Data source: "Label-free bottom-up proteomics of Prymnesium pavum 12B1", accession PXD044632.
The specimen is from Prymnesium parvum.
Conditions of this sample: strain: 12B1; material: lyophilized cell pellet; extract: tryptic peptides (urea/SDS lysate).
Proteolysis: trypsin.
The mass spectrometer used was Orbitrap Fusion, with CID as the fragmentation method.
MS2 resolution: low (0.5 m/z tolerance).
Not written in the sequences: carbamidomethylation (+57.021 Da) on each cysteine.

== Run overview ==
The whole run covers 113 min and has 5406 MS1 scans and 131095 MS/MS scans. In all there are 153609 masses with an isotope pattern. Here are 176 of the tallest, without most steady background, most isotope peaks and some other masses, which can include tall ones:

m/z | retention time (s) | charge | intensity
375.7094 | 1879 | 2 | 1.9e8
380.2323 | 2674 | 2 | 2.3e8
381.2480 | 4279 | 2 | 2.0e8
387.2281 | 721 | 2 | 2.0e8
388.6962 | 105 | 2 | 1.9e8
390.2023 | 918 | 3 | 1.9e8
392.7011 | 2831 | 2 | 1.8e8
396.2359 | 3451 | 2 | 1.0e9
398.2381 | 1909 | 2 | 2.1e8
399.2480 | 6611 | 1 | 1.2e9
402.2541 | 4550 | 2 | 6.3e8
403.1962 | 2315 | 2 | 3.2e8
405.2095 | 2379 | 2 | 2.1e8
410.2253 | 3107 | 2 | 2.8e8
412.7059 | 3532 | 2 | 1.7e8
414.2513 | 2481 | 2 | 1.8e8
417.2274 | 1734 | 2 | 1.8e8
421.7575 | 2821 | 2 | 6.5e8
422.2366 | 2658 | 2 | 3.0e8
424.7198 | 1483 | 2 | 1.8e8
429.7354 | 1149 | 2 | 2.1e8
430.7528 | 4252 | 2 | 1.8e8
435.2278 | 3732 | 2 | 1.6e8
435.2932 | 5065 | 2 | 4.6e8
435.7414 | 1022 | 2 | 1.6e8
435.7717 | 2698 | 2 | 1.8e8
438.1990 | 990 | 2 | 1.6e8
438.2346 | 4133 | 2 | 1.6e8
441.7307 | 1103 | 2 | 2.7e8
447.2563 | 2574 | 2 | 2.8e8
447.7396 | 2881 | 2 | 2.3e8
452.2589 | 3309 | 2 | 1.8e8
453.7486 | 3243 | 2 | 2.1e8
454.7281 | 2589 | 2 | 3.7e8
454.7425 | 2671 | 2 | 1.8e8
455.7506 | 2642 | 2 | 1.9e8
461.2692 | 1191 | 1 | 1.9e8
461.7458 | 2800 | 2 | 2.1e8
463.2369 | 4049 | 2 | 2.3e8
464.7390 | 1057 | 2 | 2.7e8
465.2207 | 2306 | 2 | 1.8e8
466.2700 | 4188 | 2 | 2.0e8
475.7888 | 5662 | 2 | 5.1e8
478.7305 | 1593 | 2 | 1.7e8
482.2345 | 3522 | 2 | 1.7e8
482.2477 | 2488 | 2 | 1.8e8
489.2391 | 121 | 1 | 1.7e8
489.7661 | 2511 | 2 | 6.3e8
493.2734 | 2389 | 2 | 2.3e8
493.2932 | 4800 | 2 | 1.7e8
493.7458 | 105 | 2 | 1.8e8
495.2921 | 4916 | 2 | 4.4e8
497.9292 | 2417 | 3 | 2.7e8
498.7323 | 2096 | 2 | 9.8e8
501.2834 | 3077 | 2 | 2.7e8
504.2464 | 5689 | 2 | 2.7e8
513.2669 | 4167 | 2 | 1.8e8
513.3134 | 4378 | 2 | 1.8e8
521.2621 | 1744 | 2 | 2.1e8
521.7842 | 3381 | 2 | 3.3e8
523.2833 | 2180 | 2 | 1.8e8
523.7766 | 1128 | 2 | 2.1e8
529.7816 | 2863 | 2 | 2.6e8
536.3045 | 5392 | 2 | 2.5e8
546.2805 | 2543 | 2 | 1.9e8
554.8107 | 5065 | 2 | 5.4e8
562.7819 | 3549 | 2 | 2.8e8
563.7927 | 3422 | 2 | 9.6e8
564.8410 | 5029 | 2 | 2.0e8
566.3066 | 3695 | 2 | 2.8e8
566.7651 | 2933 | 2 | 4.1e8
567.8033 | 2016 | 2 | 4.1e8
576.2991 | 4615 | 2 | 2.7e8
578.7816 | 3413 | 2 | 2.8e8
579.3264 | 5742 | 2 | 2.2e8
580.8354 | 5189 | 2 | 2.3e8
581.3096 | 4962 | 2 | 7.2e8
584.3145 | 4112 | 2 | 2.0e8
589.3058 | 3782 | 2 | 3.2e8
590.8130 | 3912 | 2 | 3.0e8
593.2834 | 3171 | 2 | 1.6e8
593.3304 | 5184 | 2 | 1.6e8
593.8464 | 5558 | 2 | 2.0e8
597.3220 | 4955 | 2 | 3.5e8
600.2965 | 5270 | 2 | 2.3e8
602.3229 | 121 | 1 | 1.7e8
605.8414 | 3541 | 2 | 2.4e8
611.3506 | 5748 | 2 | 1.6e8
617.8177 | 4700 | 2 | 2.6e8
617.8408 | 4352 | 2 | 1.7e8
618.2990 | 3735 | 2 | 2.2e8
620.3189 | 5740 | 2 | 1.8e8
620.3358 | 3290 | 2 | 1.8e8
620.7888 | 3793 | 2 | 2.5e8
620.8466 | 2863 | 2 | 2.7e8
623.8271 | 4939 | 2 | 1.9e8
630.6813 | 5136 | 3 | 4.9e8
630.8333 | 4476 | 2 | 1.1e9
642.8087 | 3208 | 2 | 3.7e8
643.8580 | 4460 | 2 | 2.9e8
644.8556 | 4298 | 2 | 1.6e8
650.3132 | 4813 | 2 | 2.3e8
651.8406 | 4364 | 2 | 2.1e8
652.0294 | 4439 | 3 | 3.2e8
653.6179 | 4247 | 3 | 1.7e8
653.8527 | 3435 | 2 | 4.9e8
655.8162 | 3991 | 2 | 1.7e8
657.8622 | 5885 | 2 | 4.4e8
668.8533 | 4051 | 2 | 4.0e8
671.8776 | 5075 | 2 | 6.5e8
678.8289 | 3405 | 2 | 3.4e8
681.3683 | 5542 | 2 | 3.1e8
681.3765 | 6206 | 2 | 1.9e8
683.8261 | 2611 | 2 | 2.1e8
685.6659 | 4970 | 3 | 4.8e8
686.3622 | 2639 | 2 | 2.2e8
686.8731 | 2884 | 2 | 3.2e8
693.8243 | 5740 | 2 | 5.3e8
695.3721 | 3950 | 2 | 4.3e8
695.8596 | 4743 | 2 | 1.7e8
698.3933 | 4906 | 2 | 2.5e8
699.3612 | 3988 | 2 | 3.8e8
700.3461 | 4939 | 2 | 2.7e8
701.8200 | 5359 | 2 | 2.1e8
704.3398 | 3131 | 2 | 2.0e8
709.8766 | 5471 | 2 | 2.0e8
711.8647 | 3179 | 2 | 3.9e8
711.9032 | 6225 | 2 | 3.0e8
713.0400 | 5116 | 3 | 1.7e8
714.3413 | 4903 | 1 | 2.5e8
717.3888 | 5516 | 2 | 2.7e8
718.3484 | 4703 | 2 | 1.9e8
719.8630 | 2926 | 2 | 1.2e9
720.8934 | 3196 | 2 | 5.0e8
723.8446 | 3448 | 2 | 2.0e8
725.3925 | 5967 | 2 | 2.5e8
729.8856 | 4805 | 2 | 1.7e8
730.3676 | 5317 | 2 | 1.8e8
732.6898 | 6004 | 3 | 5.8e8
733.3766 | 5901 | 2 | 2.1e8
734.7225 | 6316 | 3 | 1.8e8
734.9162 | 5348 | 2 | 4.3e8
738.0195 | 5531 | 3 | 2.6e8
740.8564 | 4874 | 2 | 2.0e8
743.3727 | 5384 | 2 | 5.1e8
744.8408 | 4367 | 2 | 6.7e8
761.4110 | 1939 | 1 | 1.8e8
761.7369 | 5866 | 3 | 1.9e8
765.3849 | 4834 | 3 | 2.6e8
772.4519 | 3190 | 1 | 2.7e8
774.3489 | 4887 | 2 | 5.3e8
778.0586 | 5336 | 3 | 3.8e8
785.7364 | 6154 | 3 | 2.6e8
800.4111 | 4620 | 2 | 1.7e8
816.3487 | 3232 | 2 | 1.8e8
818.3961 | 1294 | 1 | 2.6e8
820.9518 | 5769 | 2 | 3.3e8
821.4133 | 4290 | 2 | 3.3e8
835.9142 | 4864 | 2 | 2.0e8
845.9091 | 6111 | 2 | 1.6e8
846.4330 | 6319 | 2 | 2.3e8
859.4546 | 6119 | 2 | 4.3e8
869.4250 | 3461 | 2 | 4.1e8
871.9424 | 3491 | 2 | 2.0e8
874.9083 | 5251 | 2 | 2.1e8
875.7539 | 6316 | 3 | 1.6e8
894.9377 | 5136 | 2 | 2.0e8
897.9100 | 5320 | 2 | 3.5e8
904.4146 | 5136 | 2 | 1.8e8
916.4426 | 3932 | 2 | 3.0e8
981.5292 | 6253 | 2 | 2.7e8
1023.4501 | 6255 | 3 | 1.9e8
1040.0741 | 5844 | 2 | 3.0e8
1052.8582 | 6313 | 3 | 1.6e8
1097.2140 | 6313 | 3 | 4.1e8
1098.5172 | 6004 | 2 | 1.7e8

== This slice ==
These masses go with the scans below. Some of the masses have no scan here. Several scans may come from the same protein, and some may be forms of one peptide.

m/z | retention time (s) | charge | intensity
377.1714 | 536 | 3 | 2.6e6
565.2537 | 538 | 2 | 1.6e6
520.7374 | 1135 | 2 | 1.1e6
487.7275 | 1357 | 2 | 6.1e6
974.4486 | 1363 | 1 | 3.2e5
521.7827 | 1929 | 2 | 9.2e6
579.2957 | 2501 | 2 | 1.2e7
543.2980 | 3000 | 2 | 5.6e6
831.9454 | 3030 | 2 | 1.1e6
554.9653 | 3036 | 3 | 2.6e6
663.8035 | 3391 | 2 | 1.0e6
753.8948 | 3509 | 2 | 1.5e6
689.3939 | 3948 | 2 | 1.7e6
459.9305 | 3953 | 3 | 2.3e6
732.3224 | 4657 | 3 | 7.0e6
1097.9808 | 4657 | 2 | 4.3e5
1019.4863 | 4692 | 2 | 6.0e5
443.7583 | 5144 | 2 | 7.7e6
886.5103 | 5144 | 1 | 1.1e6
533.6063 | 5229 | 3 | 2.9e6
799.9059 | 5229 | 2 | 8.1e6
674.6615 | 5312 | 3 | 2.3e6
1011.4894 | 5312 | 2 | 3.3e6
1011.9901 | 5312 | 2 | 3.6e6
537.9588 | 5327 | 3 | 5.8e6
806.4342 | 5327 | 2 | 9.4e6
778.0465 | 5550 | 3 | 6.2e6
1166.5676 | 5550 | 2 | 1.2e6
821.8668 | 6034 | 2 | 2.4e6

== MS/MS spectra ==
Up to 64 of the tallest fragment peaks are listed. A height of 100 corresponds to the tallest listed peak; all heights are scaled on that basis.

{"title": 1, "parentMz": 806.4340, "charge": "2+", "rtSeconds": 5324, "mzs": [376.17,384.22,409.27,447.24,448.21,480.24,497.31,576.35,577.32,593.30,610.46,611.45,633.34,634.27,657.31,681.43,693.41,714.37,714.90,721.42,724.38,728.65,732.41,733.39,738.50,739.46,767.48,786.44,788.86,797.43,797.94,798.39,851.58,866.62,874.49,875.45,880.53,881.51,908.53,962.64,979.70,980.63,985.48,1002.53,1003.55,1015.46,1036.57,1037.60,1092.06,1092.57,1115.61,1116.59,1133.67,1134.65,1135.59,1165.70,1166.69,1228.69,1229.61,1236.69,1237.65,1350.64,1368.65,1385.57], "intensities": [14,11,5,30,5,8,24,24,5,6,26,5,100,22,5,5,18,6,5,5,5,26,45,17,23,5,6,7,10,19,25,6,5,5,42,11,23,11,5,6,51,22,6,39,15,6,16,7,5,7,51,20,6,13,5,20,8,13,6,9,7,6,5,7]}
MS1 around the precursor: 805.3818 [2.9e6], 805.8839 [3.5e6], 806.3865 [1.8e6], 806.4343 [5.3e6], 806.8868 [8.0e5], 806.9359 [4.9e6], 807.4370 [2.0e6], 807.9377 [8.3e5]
Fragment annotation: y6+ (633.34) | y11+ (1115.61) | b10+ (979.70) | y7+ (732.41) | y9+ (874.49) | y10+ (1002.53) | y4+ (447.24) | b6+ (610.46) | b5+ (497.31) | y5+ (576.35) | b9+ (880.53) | b7+ (738.50) | y6+ isotope (634.27) | b10+ isotope (980.63) | b12+ (1165.70) | y11+ isotope (1116.59) | parent-H2O++ (797.43) | y7+ isotope (733.39) | b11+ (1036.57) | y10+ isotope (1003.55) | y3+ (376.17) | y12+ (1228.69) | y9+ isotope (875.45) | b9+ isotope (881.51) | b4+ (384.22) | b13+ (1236.69) | b5-NH3+ (480.24) | b12+ isotope (1166.69) | b11+ isotope (1037.60) | b13+ isotope (1237.65) | y8-NH3+ (786.44) | b14+ (1350.64) | y12+ isotope (1229.61) | b6-NH3+ (593.30) | b10-NH3+ (962.64) | y10-NH3+ (985.48) | b7-NH3+ (721.42) | y4+ isotope (448.21) | b7+ isotope (739.46) | y5+ isotope (577.32) | b6+ isotope (611.45)
Leading candidate: LAAQILQAAVGEANDK
Confidence: 0.99
Protein: Uncharacterized protein (AB1Y20_007492, A0AB34IVK8)

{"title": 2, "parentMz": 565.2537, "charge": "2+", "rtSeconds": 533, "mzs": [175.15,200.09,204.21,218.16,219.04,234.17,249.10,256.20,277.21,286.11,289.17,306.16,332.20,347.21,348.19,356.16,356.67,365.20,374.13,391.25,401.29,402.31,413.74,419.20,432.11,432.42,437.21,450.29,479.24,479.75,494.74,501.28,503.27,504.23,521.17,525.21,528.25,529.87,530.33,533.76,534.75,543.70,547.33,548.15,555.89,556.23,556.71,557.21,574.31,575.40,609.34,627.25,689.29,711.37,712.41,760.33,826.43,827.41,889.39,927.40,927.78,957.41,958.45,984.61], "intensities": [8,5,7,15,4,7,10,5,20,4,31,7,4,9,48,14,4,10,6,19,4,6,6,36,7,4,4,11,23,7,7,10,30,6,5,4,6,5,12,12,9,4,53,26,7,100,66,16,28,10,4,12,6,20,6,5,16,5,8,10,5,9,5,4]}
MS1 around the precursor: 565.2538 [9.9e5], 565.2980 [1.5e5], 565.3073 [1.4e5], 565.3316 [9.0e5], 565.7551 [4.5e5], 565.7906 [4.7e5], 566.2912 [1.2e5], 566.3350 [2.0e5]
Fragment annotation: b4+ (419.20) | y4+ (503.27) | y5+ (574.31) | y8++ (479.24) | y6+ (711.37) | a4+ (391.25) | y7+ (826.43) | y6++ (356.16) | b6+ (627.25) | y5+ isotope (575.40) | a9+ (927.40) | y6-H2O++ (347.21) | y8+ (957.41) | y1+ (175.15) | y3+ (432.11) | y6+ isotope (712.41) | a5+ (528.25) | y4+ isotope (504.23) | y7+ isotope (827.41) | y9++ (529.87) | y8+ isotope (958.45) | b6-H2O+ (609.34) | b4-H2O+ (401.29)
Leading candidate: ATMDHAAQER
Confidence: 0.99
Protein: Uncharacterized protein (AB1Y20_007492, A0AB34IVK8)

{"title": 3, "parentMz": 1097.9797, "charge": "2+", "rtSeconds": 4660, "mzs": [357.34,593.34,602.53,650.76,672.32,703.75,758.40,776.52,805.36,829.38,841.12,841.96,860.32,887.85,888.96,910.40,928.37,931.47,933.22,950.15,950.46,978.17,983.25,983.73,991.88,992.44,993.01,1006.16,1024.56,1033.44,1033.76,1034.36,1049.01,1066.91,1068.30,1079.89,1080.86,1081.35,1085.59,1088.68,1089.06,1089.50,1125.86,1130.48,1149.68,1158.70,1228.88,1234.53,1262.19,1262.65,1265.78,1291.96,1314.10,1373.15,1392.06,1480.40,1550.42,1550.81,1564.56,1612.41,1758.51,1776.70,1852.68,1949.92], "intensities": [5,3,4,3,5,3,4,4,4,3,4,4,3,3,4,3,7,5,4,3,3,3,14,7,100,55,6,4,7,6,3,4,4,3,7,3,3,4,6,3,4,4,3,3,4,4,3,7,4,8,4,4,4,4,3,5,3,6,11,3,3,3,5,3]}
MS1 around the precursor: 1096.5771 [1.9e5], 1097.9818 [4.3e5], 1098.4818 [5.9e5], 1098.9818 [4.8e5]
Fragment annotation: y19++ (991.88) | y19-H2O++ (983.25) | y13+ (1262.65) | y10+ (1033.44) | y15+ (1550.81) | b7+ (805.36) | parent-H2O++ (1089.06) | b16+ (1776.70) | y11-H2O+ (1130.48)
Leading candidate: VIPGFMCQGGDFTNHDGTGGK
Confidence: 0.90
Protein: Peptidyl-prolyl cis-trans isomerase (AB1Y20_021409, A0AB34JLF8)

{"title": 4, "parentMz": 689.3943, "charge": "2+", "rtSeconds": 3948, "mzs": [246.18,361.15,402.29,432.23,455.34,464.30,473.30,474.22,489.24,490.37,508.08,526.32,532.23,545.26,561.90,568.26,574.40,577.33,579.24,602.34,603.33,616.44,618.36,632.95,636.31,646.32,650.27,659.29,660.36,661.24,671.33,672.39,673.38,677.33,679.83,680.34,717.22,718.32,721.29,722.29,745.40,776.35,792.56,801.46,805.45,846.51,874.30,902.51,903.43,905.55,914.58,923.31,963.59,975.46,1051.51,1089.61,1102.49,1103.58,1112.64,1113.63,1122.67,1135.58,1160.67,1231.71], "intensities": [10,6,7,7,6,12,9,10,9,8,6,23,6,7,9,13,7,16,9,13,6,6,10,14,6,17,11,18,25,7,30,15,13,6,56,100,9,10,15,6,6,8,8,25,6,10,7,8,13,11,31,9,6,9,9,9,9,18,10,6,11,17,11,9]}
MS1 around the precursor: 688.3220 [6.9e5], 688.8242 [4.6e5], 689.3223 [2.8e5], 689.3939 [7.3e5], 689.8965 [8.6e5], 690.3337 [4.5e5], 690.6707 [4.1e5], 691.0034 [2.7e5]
Fragment annotation: parent-H2O++ (680.34) | y9+ (914.58) | y8+ (801.46) | y10++ (526.32) | b6+ (577.33) | y6+ (602.34) | y7+ (673.38) | b5+ (464.30) | y11+ (1122.67) | b12+ (1160.67) | b9+ (905.55) | y12++ (618.36) | y11++ (561.90) | y5+ (473.30) | b13+ (1231.71) | y10+ (1051.51) | b11+ (1089.61) | b8+ (776.35) | y5-H2O+ (455.34) | y6+ isotope (603.33) | b13++ (616.44)
Leading candidate: AAIAHLQAELAAAK
Confidence: 0.99
Protein: Uncharacterized protein (AB1Y20_007492, A0AB34IVK8)

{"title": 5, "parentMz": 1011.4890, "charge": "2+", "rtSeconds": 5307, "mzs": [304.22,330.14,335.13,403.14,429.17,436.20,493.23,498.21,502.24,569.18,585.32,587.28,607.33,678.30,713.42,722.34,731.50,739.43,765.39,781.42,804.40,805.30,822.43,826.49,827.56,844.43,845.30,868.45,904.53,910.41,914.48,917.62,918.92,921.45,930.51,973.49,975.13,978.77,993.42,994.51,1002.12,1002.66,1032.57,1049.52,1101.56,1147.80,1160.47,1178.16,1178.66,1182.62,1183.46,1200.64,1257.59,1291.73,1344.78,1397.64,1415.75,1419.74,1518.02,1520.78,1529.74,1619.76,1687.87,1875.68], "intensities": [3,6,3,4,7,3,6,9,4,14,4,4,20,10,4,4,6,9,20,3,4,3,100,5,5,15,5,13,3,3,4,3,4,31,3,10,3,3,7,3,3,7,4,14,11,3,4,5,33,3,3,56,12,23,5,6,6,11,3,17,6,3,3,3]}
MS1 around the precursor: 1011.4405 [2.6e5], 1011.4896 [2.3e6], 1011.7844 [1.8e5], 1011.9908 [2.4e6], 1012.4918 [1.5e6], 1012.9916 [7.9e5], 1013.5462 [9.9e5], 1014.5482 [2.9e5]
Fragment annotation: y9+ (822.43) | b11+ (1200.64) | y12+ (1178.66) | y10+ (921.45) | y13+ (1291.73) | y8+ (765.39) | y6+ (607.33) | y15+ (1520.78) | b8+ (844.43) | y11+ (1049.52) | b12+ (1257.59) | b10+ (1101.56) | y14+ (1419.74) | y7+ (678.30) | b9+ (973.49) | parent-H2O++ (1002.66) | b15+ (1529.74) | b14+ (1415.75) | b7+ (731.50) | b14-H2O+ (1397.64) | y5+ (493.23) | b13+ (1344.78) | b8+ isotope (845.30) | b8-H2O+ (826.49) | y11-NH3+ (1032.57) | y9-H2O+ (804.40) | b7-H2O+ (713.42) | b5+ (502.24) | b4+ (403.14) | b6-H2O+ (585.32) | b11-H2O+ (1182.62) | b17+ (1687.87) | y3+ (335.13) | b3+ (304.22) | b11-H2O+ isotope (1183.46) | y4+ (436.20) | y10-NH3+ (904.53) | y18++ (917.62) | y16+ (1619.76)
Leading candidate: GMDVVTQIEQVGSANGTTSK
Confidence: 0.99
Protein: Peptidyl-prolyl cis-trans isomerase (AB1Y20_021409, A0AB34JLF8)

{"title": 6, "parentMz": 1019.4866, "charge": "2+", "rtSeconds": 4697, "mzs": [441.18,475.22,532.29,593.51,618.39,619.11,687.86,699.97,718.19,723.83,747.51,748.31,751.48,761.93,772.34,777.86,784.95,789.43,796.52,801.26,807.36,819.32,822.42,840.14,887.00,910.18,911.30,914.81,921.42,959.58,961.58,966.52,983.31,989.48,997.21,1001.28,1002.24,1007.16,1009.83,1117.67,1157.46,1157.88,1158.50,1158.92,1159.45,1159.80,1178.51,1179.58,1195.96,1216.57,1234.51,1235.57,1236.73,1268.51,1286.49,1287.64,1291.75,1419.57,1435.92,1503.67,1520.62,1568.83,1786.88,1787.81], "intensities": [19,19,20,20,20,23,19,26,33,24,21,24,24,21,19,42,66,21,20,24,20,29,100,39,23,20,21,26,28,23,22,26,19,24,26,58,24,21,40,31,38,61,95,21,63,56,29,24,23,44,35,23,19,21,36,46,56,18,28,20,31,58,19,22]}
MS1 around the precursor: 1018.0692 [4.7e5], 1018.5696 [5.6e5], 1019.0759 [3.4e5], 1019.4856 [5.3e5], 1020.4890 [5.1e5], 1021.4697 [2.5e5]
Against scan 5, the neutral mass is about 16.00 Da heavier. Shared peaks include that scan's y9+, y10+, y12+, y13+, y14+ and y15+. Moved by the same mass: that scan's b9+ to 989.48, b11+ to 1216.57.
Fragment annotation: y9+ (822.42) | y13+ (1291.75) | b11+ (1216.57) | y15+ (1520.62) | y12+ (1178.51) | y10+ (921.42) | y8-NH3+ (748.31) | y12+ isotope (1179.58) | b9+ (989.48) | y15-NH3+ (1503.67) | y5-H2O+ (475.22) | b18-H2O+ (1786.88) | y14+ (1419.57)
Leading candidate: GM(+15.99)DVVTQIEQVGSANGTTSK
Confidence: 0.90
Protein: Peptidyl-prolyl cis-trans isomerase (AB1Y20_021409, A0AB34JLF8)

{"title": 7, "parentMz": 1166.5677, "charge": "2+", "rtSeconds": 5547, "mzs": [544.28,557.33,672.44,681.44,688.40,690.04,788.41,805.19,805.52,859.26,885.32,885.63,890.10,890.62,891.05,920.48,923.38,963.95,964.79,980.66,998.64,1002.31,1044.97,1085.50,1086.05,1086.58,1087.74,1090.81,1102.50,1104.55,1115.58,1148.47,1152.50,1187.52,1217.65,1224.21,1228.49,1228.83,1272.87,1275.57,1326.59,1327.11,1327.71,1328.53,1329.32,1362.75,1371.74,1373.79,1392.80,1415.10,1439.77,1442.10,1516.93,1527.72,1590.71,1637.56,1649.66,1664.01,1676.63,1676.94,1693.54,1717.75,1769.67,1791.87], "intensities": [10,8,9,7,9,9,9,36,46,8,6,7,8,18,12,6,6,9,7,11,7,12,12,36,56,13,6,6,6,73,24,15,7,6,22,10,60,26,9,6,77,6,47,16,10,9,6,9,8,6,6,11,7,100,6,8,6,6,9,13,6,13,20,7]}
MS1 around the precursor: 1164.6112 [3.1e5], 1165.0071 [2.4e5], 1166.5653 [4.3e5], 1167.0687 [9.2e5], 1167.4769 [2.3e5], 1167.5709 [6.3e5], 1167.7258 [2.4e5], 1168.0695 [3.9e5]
Fragment annotation: b14+ (1527.72) | y10+ (1104.55) | b11+ (1228.49) | y7+ (805.52) | b10+ (1115.58) | y11+ (1217.65) | y15+ (1676.94) | b9+ (1002.31) | a7+ or y7-NH3+ (788.41) | y14+ (1516.93) | y16+ (1791.87) | y20++ (1102.50) | y8+ (920.48)
Leading candidate: KVEIADCGEILPSDPAFLDKD
Confidence: 0.90
Protein: Peptidyl-prolyl cis-trans isomerase (AB1Y20_021409, A0AB34JLF8)

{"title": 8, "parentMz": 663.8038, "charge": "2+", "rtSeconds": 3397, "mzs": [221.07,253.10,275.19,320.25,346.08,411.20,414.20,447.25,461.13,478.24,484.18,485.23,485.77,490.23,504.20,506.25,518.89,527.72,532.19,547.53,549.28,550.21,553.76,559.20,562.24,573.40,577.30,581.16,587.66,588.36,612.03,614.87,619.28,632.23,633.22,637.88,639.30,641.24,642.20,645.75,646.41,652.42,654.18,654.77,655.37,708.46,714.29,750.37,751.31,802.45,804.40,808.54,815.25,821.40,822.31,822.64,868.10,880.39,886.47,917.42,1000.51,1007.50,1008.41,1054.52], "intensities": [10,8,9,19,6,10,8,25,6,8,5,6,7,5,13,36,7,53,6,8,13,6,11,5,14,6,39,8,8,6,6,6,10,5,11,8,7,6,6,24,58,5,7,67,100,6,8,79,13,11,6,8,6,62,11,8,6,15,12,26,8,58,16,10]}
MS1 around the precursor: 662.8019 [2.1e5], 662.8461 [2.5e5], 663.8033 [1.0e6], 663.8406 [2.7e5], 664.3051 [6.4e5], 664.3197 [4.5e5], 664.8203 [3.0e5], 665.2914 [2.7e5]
Fragment annotation: y7+ (750.37) | parent-H2O++ (654.77) | y8+ (821.40) | b6-H2O+ (646.41) | y9+ (1007.50) | b5+ (577.30) | b4+ (506.25) | y4+ (447.25) | b3+ (320.25) | y9+ isotope (1008.41) | b8+ (880.39) | y5+ (562.24) | y9++ (504.20) | y7+ isotope (751.31) | a5+ (549.28) | y10++ (553.76) | y8+ isotope (822.31) | y8++ (411.20) | b2+ (221.07) | a4+ (478.24) | y3+ (346.08) | y8-NH3+ (804.40) | b5-H2O+ (559.20)
Leading candidate: YGVWASTDTGNR
Confidence: 0.99
Protein: YTH domain-containing protein (AB1Y20_004927, A0AB34IYG5)

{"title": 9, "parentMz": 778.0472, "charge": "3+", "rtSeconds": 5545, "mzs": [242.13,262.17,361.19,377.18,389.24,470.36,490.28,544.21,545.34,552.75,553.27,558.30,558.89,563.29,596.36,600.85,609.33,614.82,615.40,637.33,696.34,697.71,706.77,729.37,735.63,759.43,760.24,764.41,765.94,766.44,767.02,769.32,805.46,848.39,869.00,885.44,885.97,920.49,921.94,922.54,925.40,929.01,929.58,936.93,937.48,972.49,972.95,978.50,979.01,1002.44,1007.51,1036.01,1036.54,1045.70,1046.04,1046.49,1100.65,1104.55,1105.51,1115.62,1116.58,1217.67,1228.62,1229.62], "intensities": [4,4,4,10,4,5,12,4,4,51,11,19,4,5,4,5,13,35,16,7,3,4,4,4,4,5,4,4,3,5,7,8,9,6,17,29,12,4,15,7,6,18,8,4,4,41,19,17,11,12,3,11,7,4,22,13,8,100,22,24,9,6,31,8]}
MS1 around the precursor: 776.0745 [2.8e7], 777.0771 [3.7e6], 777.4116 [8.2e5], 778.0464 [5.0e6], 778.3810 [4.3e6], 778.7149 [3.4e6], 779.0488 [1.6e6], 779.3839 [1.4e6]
Same neutral mass as scan 7, at another charge and at about the same time. Shared peaks include scan 7's b9+, b10+, b11+, y7+, y8+, y10+ and y11+.
Fragment annotation: y10+ (1104.55) | y10++ (552.75) | b11++ (614.82) | b11+ (1228.62) | b10+ (1115.62) | y10+ isotope (1105.51) | b10++ (558.30) | b18++ (978.50) | b17++ (921.94) | y11++ (609.33) | b9+ (1002.44) | y4+ (490.28) | b19++ (1036.01) | y3+ (377.18) | y7+ (805.46) | b10+ isotope (1116.58) | b11+ isotope (1229.62) | y5+ (637.33) | y11+ (1217.67) | b16++ (848.39) | b4+ (470.36) | y8+ (920.49) | b14++ (764.41) | y2+ (262.17) | y9+ (1007.51)
Leading candidate: KVEIADCGEILPSDPAFLDKD
Confidence: 0.99
Protein: Peptidyl-prolyl cis-trans isomerase (AB1Y20_021409, A0AB34JLF8)

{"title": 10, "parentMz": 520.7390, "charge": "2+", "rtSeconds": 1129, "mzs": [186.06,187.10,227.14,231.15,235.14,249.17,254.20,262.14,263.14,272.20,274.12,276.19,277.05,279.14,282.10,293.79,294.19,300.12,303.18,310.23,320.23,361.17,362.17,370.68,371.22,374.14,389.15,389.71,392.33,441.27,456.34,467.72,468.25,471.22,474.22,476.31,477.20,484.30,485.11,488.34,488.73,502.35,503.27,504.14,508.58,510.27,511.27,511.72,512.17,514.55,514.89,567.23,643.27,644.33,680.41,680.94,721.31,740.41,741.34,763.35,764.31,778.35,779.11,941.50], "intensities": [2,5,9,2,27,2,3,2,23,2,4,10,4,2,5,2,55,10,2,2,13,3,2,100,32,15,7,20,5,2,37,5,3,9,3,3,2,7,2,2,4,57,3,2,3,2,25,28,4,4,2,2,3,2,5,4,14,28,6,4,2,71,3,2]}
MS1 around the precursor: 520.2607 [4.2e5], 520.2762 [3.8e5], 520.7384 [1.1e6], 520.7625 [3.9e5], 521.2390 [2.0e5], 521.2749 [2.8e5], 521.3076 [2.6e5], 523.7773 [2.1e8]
Fragment annotation: y8+ (778.35) | b5-H2O+ (456.34) | parent-H2O++ (511.72) | a2+ (235.14) | b2+ (263.14) | y8++ (389.71) | y7+ (721.31) | b3+ (320.23) | y9++ (471.22) | a4+ (389.15) | b5+ (474.22) | y2+ (262.14) | y9+ (941.50) | y5+ (567.23) | y4+ (510.27)
Leading candidate: VYGPGGTM(+15.99)DK
Confidence: 0.90
Protein: Peptidyl-prolyl cis-trans isomerase (AB1Y20_021409, A0AB34JLF8)

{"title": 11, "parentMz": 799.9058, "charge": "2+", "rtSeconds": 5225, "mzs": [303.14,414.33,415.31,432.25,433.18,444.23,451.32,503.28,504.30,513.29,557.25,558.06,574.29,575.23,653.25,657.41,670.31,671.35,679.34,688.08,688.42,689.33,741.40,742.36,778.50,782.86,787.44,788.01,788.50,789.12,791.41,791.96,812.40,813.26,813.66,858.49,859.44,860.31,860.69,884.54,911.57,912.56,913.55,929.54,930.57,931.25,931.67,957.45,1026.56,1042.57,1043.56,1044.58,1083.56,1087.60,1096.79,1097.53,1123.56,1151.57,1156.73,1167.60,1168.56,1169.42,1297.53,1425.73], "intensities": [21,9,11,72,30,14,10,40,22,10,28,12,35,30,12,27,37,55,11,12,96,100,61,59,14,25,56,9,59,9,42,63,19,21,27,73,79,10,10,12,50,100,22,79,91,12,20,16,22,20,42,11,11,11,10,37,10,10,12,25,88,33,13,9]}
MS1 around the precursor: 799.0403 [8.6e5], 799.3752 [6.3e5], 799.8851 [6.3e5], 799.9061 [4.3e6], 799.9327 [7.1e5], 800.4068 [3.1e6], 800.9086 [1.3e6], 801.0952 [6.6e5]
Fragment annotation: y6+ (688.42) | y9+ (929.54) | y8+ (858.49) | y3+ (432.25) | b7+ (741.40) | y7+ (787.44) | y6-NH3+ (671.35) | b9+ (911.57) | y4+ (503.28) | b6+ (670.31) | y5+ (574.29) | b5+ (557.25) | b12+ (1167.60) | y2+ (303.14) | y10+ (1042.57) | b8+ (812.40) | b4+ (444.23) | b6-NH3+ (653.25) | b5+ isotope (558.06) | y3-NH3+ (415.31) | y3-H2O+ (414.33)
Leading candidate: ADEQLLAAVNAAEQR
Confidence: 0.99
Protein: Uncharacterized protein (AB1Y20_007492, A0AB34IVK8)

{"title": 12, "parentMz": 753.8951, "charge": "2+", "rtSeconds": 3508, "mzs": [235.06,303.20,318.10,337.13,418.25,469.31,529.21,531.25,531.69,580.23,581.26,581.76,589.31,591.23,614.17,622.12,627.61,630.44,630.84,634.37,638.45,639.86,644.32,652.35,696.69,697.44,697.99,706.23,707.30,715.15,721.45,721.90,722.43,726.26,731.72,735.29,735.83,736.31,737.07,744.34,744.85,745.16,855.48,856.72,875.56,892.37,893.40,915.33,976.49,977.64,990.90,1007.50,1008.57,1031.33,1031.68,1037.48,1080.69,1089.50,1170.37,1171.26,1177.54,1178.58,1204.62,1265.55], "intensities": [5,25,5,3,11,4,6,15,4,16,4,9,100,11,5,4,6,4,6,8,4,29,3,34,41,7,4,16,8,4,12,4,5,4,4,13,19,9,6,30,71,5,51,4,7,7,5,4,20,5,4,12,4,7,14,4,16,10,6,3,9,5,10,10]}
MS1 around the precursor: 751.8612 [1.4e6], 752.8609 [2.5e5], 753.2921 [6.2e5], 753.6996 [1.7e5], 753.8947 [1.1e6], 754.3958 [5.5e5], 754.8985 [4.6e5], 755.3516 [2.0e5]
Fragment annotation: y10++ (589.31) | parent-H2O++ (744.85) | y7+ (855.48) | b6+ (652.35) | y11++ (639.86) | y2+ (303.20) | b9+ (976.49) | y9+ (1080.69) | y4+ (531.25) | y3+ (418.25) | b10+ (1089.50) | b11+ (1204.62) | y10+ (1177.54) | b6-H2O+ (634.37) | b9+ isotope (977.64) | y10+ isotope (1178.58) | y5+ (630.44)
Leading candidate: IDTPPQPQVIDQR
Confidence: 0.99
Protein: Uncharacterized protein (AB1Y20_007492, A0AB34IVK8)

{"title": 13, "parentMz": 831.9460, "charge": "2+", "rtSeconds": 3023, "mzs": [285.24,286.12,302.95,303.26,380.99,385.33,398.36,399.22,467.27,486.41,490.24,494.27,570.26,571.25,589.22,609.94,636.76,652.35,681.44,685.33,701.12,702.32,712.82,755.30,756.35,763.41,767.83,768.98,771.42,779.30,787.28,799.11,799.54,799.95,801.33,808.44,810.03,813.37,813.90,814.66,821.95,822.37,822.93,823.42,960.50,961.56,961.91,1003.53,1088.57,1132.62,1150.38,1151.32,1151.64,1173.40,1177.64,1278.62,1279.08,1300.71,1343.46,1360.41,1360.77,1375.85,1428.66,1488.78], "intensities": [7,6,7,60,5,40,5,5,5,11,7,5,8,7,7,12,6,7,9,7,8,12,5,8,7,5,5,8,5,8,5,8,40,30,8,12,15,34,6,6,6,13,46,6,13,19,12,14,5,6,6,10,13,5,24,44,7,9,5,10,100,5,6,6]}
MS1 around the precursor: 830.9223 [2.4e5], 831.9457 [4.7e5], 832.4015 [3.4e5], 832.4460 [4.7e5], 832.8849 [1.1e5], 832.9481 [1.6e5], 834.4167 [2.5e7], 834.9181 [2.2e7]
Compared with scan 12, the neutral mass is about 156.10 Da heavier. Recurring here: scan 12's y2+ and y10+. Moved by the same mass: that scan's b6+ to 808.44 (b7+ here), b9+ to 1132.62 (b10+ here), b11+ to 1360.77 (b12+ here).
Fragment annotation: b12+ (1360.77) | y2+ (303.26) | parent-H2O++ (822.93) | y11+ (1278.62) | b3+ (385.33) | y10+ (1177.64) | b7+ (808.44) | b4+ (486.41) | a6+ (652.35) | y2-H2O+ (285.24) | b10+ (1132.62) | y12-H2O+ (1375.85)
Leading candidate: RIDTPPQPQVIDQR
Confidence: 0.90
Protein: Uncharacterized protein (AB1Y20_007492, A0AB34IVK8)

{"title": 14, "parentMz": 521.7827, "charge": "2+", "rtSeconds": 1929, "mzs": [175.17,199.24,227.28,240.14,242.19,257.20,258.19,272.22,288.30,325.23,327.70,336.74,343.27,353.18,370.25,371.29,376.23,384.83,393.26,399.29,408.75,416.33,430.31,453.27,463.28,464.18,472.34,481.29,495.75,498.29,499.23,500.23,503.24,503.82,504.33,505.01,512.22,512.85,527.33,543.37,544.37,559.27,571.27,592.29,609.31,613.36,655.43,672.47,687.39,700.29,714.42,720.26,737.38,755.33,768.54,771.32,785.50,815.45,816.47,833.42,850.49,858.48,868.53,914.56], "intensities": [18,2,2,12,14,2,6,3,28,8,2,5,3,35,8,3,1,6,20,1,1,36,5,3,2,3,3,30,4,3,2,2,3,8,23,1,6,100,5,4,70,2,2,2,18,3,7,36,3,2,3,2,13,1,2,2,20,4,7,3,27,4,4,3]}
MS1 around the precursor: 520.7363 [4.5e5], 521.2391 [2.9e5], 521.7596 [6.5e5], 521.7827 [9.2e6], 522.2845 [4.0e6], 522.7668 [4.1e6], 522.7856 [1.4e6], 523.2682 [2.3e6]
Fragment annotation: parent-H2O++ (512.85) | y4+ (544.37) | y5+ (672.47) | y3+ (416.33) | b3-H2O+ (353.18) | b4-H2O+ (481.29) | y2+ (288.30) | b7-H2O+ (850.49) | y6++ (393.26) | y6+ (785.50) | b5-H2O+ (609.31) | y1+ (175.17) | b6-H2O+ (737.38) | b2-H2O+ (240.14) | y5-NH3+ (655.43) | b2+ (258.19) | y4-NH3+ (527.33) | y5++ (336.74) | b7+ (868.53) | b3+ (371.29) | a3+ (343.27)
Leading candidate: EQLQQQLR
Confidence: 0.99
Protein: Uncharacterized protein (AB1Y20_007492, A0AB34IVK8)

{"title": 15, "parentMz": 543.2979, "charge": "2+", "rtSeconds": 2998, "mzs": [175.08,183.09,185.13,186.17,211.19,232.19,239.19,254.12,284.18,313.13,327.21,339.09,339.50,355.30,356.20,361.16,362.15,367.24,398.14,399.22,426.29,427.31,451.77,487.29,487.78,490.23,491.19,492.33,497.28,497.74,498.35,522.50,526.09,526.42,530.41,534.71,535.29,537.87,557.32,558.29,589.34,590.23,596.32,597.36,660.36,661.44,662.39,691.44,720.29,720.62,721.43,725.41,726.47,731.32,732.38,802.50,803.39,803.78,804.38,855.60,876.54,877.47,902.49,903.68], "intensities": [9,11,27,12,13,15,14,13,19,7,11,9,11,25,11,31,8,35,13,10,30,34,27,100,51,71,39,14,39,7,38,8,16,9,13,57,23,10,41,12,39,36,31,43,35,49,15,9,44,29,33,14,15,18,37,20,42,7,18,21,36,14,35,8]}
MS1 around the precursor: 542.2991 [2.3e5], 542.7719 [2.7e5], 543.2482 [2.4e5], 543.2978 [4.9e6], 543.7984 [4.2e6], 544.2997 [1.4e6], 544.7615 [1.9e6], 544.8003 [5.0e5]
Fragment annotation: y4+ (490.23) | y5+ (589.34) | b6+ (497.28) | y6+ (660.36) | y3+ (361.16) | b7+ (596.32) | b5+ (426.29) | b2+ (185.13) | b4+ (355.30) | y8+ (802.50) | b3+ (284.18) | y7+ (731.32) | y2+ (232.19) | b8+ (725.41) | a4+ (327.21) | y1+ (175.08) | y3+ isotope (362.15)
Leading candidate: IAVAAAVEEGR
Confidence: 0.99
Protein: Uncharacterized protein (AB1Y20_007492, A0AB34IVK8)

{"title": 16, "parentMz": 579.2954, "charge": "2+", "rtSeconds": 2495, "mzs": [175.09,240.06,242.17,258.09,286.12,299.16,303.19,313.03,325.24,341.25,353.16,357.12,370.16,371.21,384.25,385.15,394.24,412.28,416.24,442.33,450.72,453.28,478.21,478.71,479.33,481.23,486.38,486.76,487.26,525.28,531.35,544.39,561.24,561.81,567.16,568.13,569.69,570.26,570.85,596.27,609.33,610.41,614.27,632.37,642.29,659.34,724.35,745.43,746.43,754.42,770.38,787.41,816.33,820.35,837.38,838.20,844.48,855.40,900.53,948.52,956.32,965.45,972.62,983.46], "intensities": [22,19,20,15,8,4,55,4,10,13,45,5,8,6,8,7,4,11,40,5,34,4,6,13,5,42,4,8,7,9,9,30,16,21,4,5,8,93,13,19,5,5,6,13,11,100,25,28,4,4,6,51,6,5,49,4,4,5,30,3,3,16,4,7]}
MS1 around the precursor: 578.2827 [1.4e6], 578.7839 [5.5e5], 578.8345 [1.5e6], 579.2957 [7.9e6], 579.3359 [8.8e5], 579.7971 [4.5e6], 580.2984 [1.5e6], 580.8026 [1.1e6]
Fragment annotation: y5+ (659.34) | parent-H2O++ (570.26) | y2+ (303.19) | y6+ (787.41) | b7-H2O+ (837.38) | b3-H2O+ (353.16) | b4-H2O+ (481.23) | y3+ (416.24) | y7++ (450.72) | y7+ (900.53) | y4+ (544.39) | b6-H2O+ (724.35) | y1+ (175.09) | b2-H2O+ (240.06) | b5-H2O+ (596.27) | b8-H2O+ (965.45) | b2+ (258.09) | y5-NH3+ (642.29) | y2-NH3+ (286.12) | b8+ (983.46) | b3+ (371.21) | y6-NH3+ (770.38) | b5+ (614.27) | b7+ (855.40) | y6++ (394.24) | b7-H2O+ isotope (838.20)
Leading candidate: EQLQDQLQR
Confidence: 0.99
Protein: Uncharacterized protein (AB1Y20_007492, A0AB34IVK8)

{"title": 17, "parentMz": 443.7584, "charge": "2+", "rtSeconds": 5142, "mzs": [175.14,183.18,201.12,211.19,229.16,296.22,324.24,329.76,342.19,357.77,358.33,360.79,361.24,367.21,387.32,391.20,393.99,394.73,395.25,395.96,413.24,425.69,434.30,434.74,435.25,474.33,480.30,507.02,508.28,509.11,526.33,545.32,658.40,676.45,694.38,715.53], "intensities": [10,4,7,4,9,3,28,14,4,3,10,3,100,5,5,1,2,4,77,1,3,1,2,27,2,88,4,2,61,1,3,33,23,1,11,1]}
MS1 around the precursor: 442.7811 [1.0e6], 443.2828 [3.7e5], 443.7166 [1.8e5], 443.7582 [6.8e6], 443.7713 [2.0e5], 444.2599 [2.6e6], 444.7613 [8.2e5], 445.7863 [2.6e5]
Fragment annotation: y2+ (361.24) | y3+ (474.33) | b4-H2O+ (395.25) | b5-H2O+ (508.28) | y4+ (545.32) | b3-H2O+ (324.24) | parent-H2O++ (434.74) | y5+ (658.40) | y5++ (329.76) | b6-H2O+ (694.38) | y1+ (175.14) | b2+ (229.16) | a2+ (201.12) | b2-H2O+ (211.19) | b3+ (342.19) | b4+ (413.24) | b5+ (526.33) | b5-H2O+ isotope (509.11)
Leading candidate: EVLALWR
Confidence: 0.99
Protein: Peptidyl-prolyl cis-trans isomerase (AB1Y20_021409, A0AB34JLF8)

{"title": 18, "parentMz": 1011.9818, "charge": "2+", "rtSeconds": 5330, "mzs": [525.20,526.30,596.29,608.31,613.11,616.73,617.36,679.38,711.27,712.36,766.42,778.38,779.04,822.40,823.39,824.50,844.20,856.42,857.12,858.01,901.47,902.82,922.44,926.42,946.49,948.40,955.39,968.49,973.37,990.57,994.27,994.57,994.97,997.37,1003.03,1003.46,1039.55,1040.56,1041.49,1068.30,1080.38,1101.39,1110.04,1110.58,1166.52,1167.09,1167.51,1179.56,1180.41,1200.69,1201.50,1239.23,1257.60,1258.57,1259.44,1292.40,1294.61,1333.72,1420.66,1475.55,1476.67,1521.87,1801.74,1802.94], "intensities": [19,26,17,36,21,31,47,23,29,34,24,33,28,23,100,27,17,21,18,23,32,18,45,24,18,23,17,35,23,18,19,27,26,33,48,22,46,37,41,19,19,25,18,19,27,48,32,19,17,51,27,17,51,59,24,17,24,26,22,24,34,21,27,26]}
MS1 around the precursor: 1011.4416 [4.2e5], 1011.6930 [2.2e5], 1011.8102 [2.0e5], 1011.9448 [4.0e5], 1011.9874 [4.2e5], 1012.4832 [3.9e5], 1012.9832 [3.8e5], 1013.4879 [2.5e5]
Relative to scan 5, the neutral mass is about 0.99 Da heavier. Shared peaks include that scan's b9+, b10+, b11+ and b12+.
Fragment annotation: y9+ (823.39) | b11+ (1200.69) | b12+ (1257.60) | parent-H2O++ (1003.03) | y10+ (922.44) | y6+ (608.31) | b11+ isotope (1201.50) | y9+ isotope (824.50) | b10+ (1101.39) | y8+ (766.42) | b9+ (973.37) | y7+ (679.38) | y14+ (1420.66) | y15+ (1521.87) | y12+ (1179.56) | y12+ isotope (1180.41) | b9-H2O+ (955.39)
Leading candidate: GMDVVTQIEQVGSAN(+0.98)GTTSK
Confidence: 0.90
Protein: Peptidyl-prolyl cis-trans isomerase (AB1Y20_021409, A0AB34JLF8)

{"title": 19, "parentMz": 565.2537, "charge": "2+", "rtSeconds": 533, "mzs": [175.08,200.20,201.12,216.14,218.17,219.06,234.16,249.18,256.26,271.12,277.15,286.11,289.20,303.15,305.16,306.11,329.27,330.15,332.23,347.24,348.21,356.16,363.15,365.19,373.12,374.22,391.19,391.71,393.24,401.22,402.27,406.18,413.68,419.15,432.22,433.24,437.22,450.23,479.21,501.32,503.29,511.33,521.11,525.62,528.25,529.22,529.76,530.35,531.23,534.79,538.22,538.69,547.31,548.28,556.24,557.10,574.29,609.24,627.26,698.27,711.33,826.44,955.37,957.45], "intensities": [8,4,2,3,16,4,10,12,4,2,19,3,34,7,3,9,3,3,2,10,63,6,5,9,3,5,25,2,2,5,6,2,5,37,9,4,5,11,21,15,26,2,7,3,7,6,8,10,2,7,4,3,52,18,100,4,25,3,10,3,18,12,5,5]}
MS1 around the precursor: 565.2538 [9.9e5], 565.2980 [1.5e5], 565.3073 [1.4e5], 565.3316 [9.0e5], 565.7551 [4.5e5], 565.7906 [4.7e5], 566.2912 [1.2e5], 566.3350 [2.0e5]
Same precursor as scan 2 and at about the same time. Recurring here: that scan's y3+, y4+, y5+, y6+, y6++, y8+, y8++ and y9++.
Fragment annotation: b4+ (419.15) | y4+ (503.29) | a4+ (391.19) | y5+ (574.29) | y8++ (479.21) | y6+ (711.33) | y7+ or b8+ (826.44) | b6+ (627.26) | y6-H2O++ (347.24) | y3+ (432.22) | y1+ (175.08) | y9++ (529.76) | a5+ (528.25) | y6++ (356.16) | b9+ (955.37) | y8+ (957.45) | b4-H2O+ (401.22) | b5-H2O+ (538.22) | b6-H2O+ (609.24) | b7+ (698.27)
Leading candidate: ATMDHAAQER
Confidence: 0.99
Protein: Uncharacterized protein (AB1Y20_007492, A0AB34IVK8)

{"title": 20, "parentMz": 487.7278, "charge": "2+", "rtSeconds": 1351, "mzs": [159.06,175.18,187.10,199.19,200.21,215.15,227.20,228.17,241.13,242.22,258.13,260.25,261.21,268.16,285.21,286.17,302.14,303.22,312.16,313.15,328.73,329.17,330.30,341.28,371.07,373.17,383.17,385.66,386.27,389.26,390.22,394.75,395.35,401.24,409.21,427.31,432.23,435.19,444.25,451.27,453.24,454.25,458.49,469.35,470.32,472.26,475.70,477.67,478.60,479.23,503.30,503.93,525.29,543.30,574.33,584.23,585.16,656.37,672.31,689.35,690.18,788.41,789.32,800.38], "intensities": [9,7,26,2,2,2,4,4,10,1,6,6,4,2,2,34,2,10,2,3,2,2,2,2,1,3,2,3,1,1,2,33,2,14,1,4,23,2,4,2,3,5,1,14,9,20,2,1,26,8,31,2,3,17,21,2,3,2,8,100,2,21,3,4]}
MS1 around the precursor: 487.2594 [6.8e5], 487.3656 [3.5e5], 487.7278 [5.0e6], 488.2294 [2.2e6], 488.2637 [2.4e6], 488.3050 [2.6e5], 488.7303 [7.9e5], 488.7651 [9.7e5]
Fragment annotation: y6+ (689.35) | b3+ (286.17) | y7++ (394.75) | y4+ (503.30) | b2+ (187.10) | parent-H2O++ (478.60) | y3+ (432.23) | y5+ (574.33) | y7+ (788.41) | b5+ (472.26) | b6+ (543.30) | b4+ (401.24) | y2+ (303.22) | a2+ (159.06) | b7+ (672.31) | y1+ (175.18) | a3+ (258.13) | b5-H2O+ (454.25) | b8+ (800.38) | a5+ (444.25) | y7+ isotope (789.32) | a4+ (373.17) | b6-H2O+ (525.29) | b3-H2O+ (268.16) | y6+ isotope (690.18)
Leading candidate: DAVDAAEQR
Confidence: 0.99
Protein: Uncharacterized protein (AB1Y20_007492, A0AB34IVK8)

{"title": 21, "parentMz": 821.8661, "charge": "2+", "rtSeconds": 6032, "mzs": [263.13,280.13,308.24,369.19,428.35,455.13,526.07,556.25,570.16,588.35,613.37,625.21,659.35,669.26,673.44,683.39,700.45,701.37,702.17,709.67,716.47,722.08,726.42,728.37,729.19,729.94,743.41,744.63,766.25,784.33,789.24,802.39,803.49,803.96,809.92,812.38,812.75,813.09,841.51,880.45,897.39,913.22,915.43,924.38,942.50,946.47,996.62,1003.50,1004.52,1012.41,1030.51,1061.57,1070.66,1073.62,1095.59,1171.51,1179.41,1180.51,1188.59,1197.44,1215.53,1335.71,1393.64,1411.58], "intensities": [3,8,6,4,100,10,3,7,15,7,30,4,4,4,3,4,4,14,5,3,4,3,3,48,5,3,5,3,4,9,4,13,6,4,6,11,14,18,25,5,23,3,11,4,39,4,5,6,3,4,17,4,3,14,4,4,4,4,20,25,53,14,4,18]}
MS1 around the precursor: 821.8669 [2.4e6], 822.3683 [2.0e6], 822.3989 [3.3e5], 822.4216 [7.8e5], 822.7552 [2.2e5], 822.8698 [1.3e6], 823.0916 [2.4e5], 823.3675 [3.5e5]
Fragment annotation: y4+ (428.35) | b10+ (1215.53) | y7+ (728.37) | y9+ (942.50) | y6+ (613.37) | y8+ (841.51) | b10-H2O+ (1197.44) | b7-H2O+ (897.39) | y11+ (1188.59) | b12+ (1411.58) | parent-H2O++ (813.09) | b8+ (1030.51) | b4+ (570.16) | b5+ (701.37) | y10+ (1073.62) | y12+ (1335.71) | b6+ (802.39) | b7+ (915.43) | b3+ (455.13) | b6-H2O+ (784.33) | a2+ (280.13) | y5+ (556.25) | b2+ (308.24) | b6+ isotope (803.49) | y7+ isotope (729.19) | b5+ isotope (702.17) | y11-NH3+ (1171.51) | b8-H2O+ (1012.41) | b5-H2O+ (683.39) | b12-H2O+ (1393.64) | a5+ (673.44)
Leading candidate: CFFDMTIDGQPVGR
Confidence: 0.99
Protein: Peptidyl-prolyl cis-trans isomerase (AB1Y20_021409, A0AB34JLF8)

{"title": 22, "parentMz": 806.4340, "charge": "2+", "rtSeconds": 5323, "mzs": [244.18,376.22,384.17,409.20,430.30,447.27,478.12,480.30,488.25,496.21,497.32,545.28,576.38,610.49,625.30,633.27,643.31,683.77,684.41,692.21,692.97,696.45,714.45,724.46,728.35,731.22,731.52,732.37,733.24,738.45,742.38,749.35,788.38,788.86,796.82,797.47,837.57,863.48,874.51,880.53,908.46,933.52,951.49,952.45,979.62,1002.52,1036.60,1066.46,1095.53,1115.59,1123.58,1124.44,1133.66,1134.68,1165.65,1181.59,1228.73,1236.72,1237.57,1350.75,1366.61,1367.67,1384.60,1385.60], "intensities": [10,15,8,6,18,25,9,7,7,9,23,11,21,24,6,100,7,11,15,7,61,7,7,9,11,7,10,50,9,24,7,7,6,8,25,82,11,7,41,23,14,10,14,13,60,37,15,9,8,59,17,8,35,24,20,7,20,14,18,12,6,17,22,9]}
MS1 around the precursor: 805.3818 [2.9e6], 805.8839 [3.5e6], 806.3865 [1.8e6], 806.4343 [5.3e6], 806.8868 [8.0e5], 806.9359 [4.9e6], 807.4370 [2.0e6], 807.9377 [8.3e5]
Same precursor as scan 1 and at about the same time. Recurring here: that scan's y4+, y5+, y6+, y7+, y9+, y10+, y11+ and y12+.
Fragment annotation: y6+ (633.27) | parent-H2O++ (797.47) | b10+ (979.62) | y11+ (1115.59) | y7+ (732.37) | y9+ (874.51) | y10+ (1002.52) | y4+ (447.27) | b6+ (610.49) | b7+ (738.45) | b5+ (497.32) | b9+ (880.53) | y5+ (576.38) | b12+ (1165.65) | y12+ (1228.73) | y4-NH3+ (430.30) | y3+ (376.22) | b11+ (1036.60) | b13+ (1236.72) | b14+ (1350.75) | y2-H2O+ (244.18) | y7+ isotope (733.24) | b4+ (384.17) | b9-NH3+ (863.48) | b5-NH3+ (480.30)
Leading candidate: LAAQILQAAVGEANDK
Confidence: 0.99
Protein: Uncharacterized protein (AB1Y20_007492, A0AB34IVK8)

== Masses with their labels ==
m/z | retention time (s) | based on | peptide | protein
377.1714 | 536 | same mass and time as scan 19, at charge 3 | ATMDHAAQER | Uncharacterized protein (A0AB34IVK8)
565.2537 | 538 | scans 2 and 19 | ATMDHAAQER | Uncharacterized protein (A0AB34IVK8)
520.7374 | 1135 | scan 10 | VYGPGGTM(+15.99)DK | Peptidyl-prolyl cis-trans isomerase (A0AB34JLF8)
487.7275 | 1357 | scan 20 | DAVDAAEQR | Uncharacterized protein (A0AB34IVK8)
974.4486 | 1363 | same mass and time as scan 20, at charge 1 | DAVDAAEQR | Uncharacterized protein (A0AB34IVK8)
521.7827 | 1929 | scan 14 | EQLQQQLR | Uncharacterized protein (A0AB34IVK8)
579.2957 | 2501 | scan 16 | EQLQDQLQR | Uncharacterized protein (A0AB34IVK8)
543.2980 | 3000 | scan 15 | IAVAAAVEEGR | Uncharacterized protein (A0AB34IVK8)
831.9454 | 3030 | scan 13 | RIDTPPQPQVIDQR | Uncharacterized protein (A0AB34IVK8)
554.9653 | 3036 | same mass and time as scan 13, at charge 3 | RIDTPPQPQVIDQR | Uncharacterized protein (A0AB34IVK8)
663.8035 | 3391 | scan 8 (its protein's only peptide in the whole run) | YGVWASTDTGNR | YTH domain-containing protein (A0AB34IYG5) (rests on one peptide)
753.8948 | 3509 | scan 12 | IDTPPQPQVIDQR | Uncharacterized protein (A0AB34IVK8)
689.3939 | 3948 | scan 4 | AAIAHLQAELAAAK | Uncharacterized protein (A0AB34IVK8)
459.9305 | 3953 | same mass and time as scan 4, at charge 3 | AAIAHLQAELAAAK | Uncharacterized protein (A0AB34IVK8)
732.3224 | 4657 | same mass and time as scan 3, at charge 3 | VIPGFMCQGGDFTNHDGTGGK | Peptidyl-prolyl cis-trans isomerase (A0AB34JLF8)
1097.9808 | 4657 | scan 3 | VIPGFMCQGGDFTNHDGTGGK | Peptidyl-prolyl cis-trans isomerase (A0AB34JLF8)
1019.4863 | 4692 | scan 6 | GM(+15.99)DVVTQIEQVGSANGTTSK | Peptidyl-prolyl cis-trans isomerase (A0AB34JLF8)
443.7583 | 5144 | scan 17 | EVLALWR | Peptidyl-prolyl cis-trans isomerase (A0AB34JLF8)
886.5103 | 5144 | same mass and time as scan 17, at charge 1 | EVLALWR | Peptidyl-prolyl cis-trans isomerase (A0AB34JLF8)
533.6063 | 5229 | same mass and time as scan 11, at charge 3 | ADEQLLAAVNAAEQR | Uncharacterized protein (A0AB34IVK8)
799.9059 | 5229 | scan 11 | ADEQLLAAVNAAEQR | Uncharacterized protein (A0AB34IVK8)
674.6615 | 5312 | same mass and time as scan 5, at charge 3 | GMDVVTQIEQVGSANGTTSK | Peptidyl-prolyl cis-trans isomerase (A0AB34JLF8)
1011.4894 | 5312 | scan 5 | GMDVVTQIEQVGSANGTTSK | Peptidyl-prolyl cis-trans isomerase (A0AB34JLF8)
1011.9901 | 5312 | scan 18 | GMDVVTQIEQVGSAN(+0.98)GTTSK | Peptidyl-prolyl cis-trans isomerase (A0AB34JLF8)
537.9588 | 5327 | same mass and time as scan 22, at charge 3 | LAAQILQAAVGEANDK | Uncharacterized protein (A0AB34IVK8)
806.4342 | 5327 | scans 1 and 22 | LAAQILQAAVGEANDK | Uncharacterized protein (A0AB34IVK8)
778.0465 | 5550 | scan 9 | KVEIADCGEILPSDPAFLDKD | Peptidyl-prolyl cis-trans isomerase (A0AB34JLF8)
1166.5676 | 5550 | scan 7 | KVEIADCGEILPSDPAFLDKD | Peptidyl-prolyl cis-trans isomerase (A0AB34JLF8)
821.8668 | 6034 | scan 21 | CFFDMTIDGQPVGR | Peptidyl-prolyl cis-trans isomerase (A0AB34JLF8)

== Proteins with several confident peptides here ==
- Scans 1, 2, 4, 11, 12, 13, 14, 15, 16, 19, 20 and 22: 10 peptides of Uncharacterized protein (AB1Y20_007492, A0AB34IVK8). These scans cover residues 191-221, 279-289, 309-322, 358-372, 390-398, 472-481 and 487-502 of its 916 residues.
- Scans 3, 5, 6, 7, 9, 10, 17, 18 and 21: 6 peptides of Peptidyl-prolyl cis-trans isomerase (AB1Y20_021409, A0AB34JLF8). These scans cover residues 14-20, 62-71, 81-94, 131-151 and 210-250 of its 250 residues.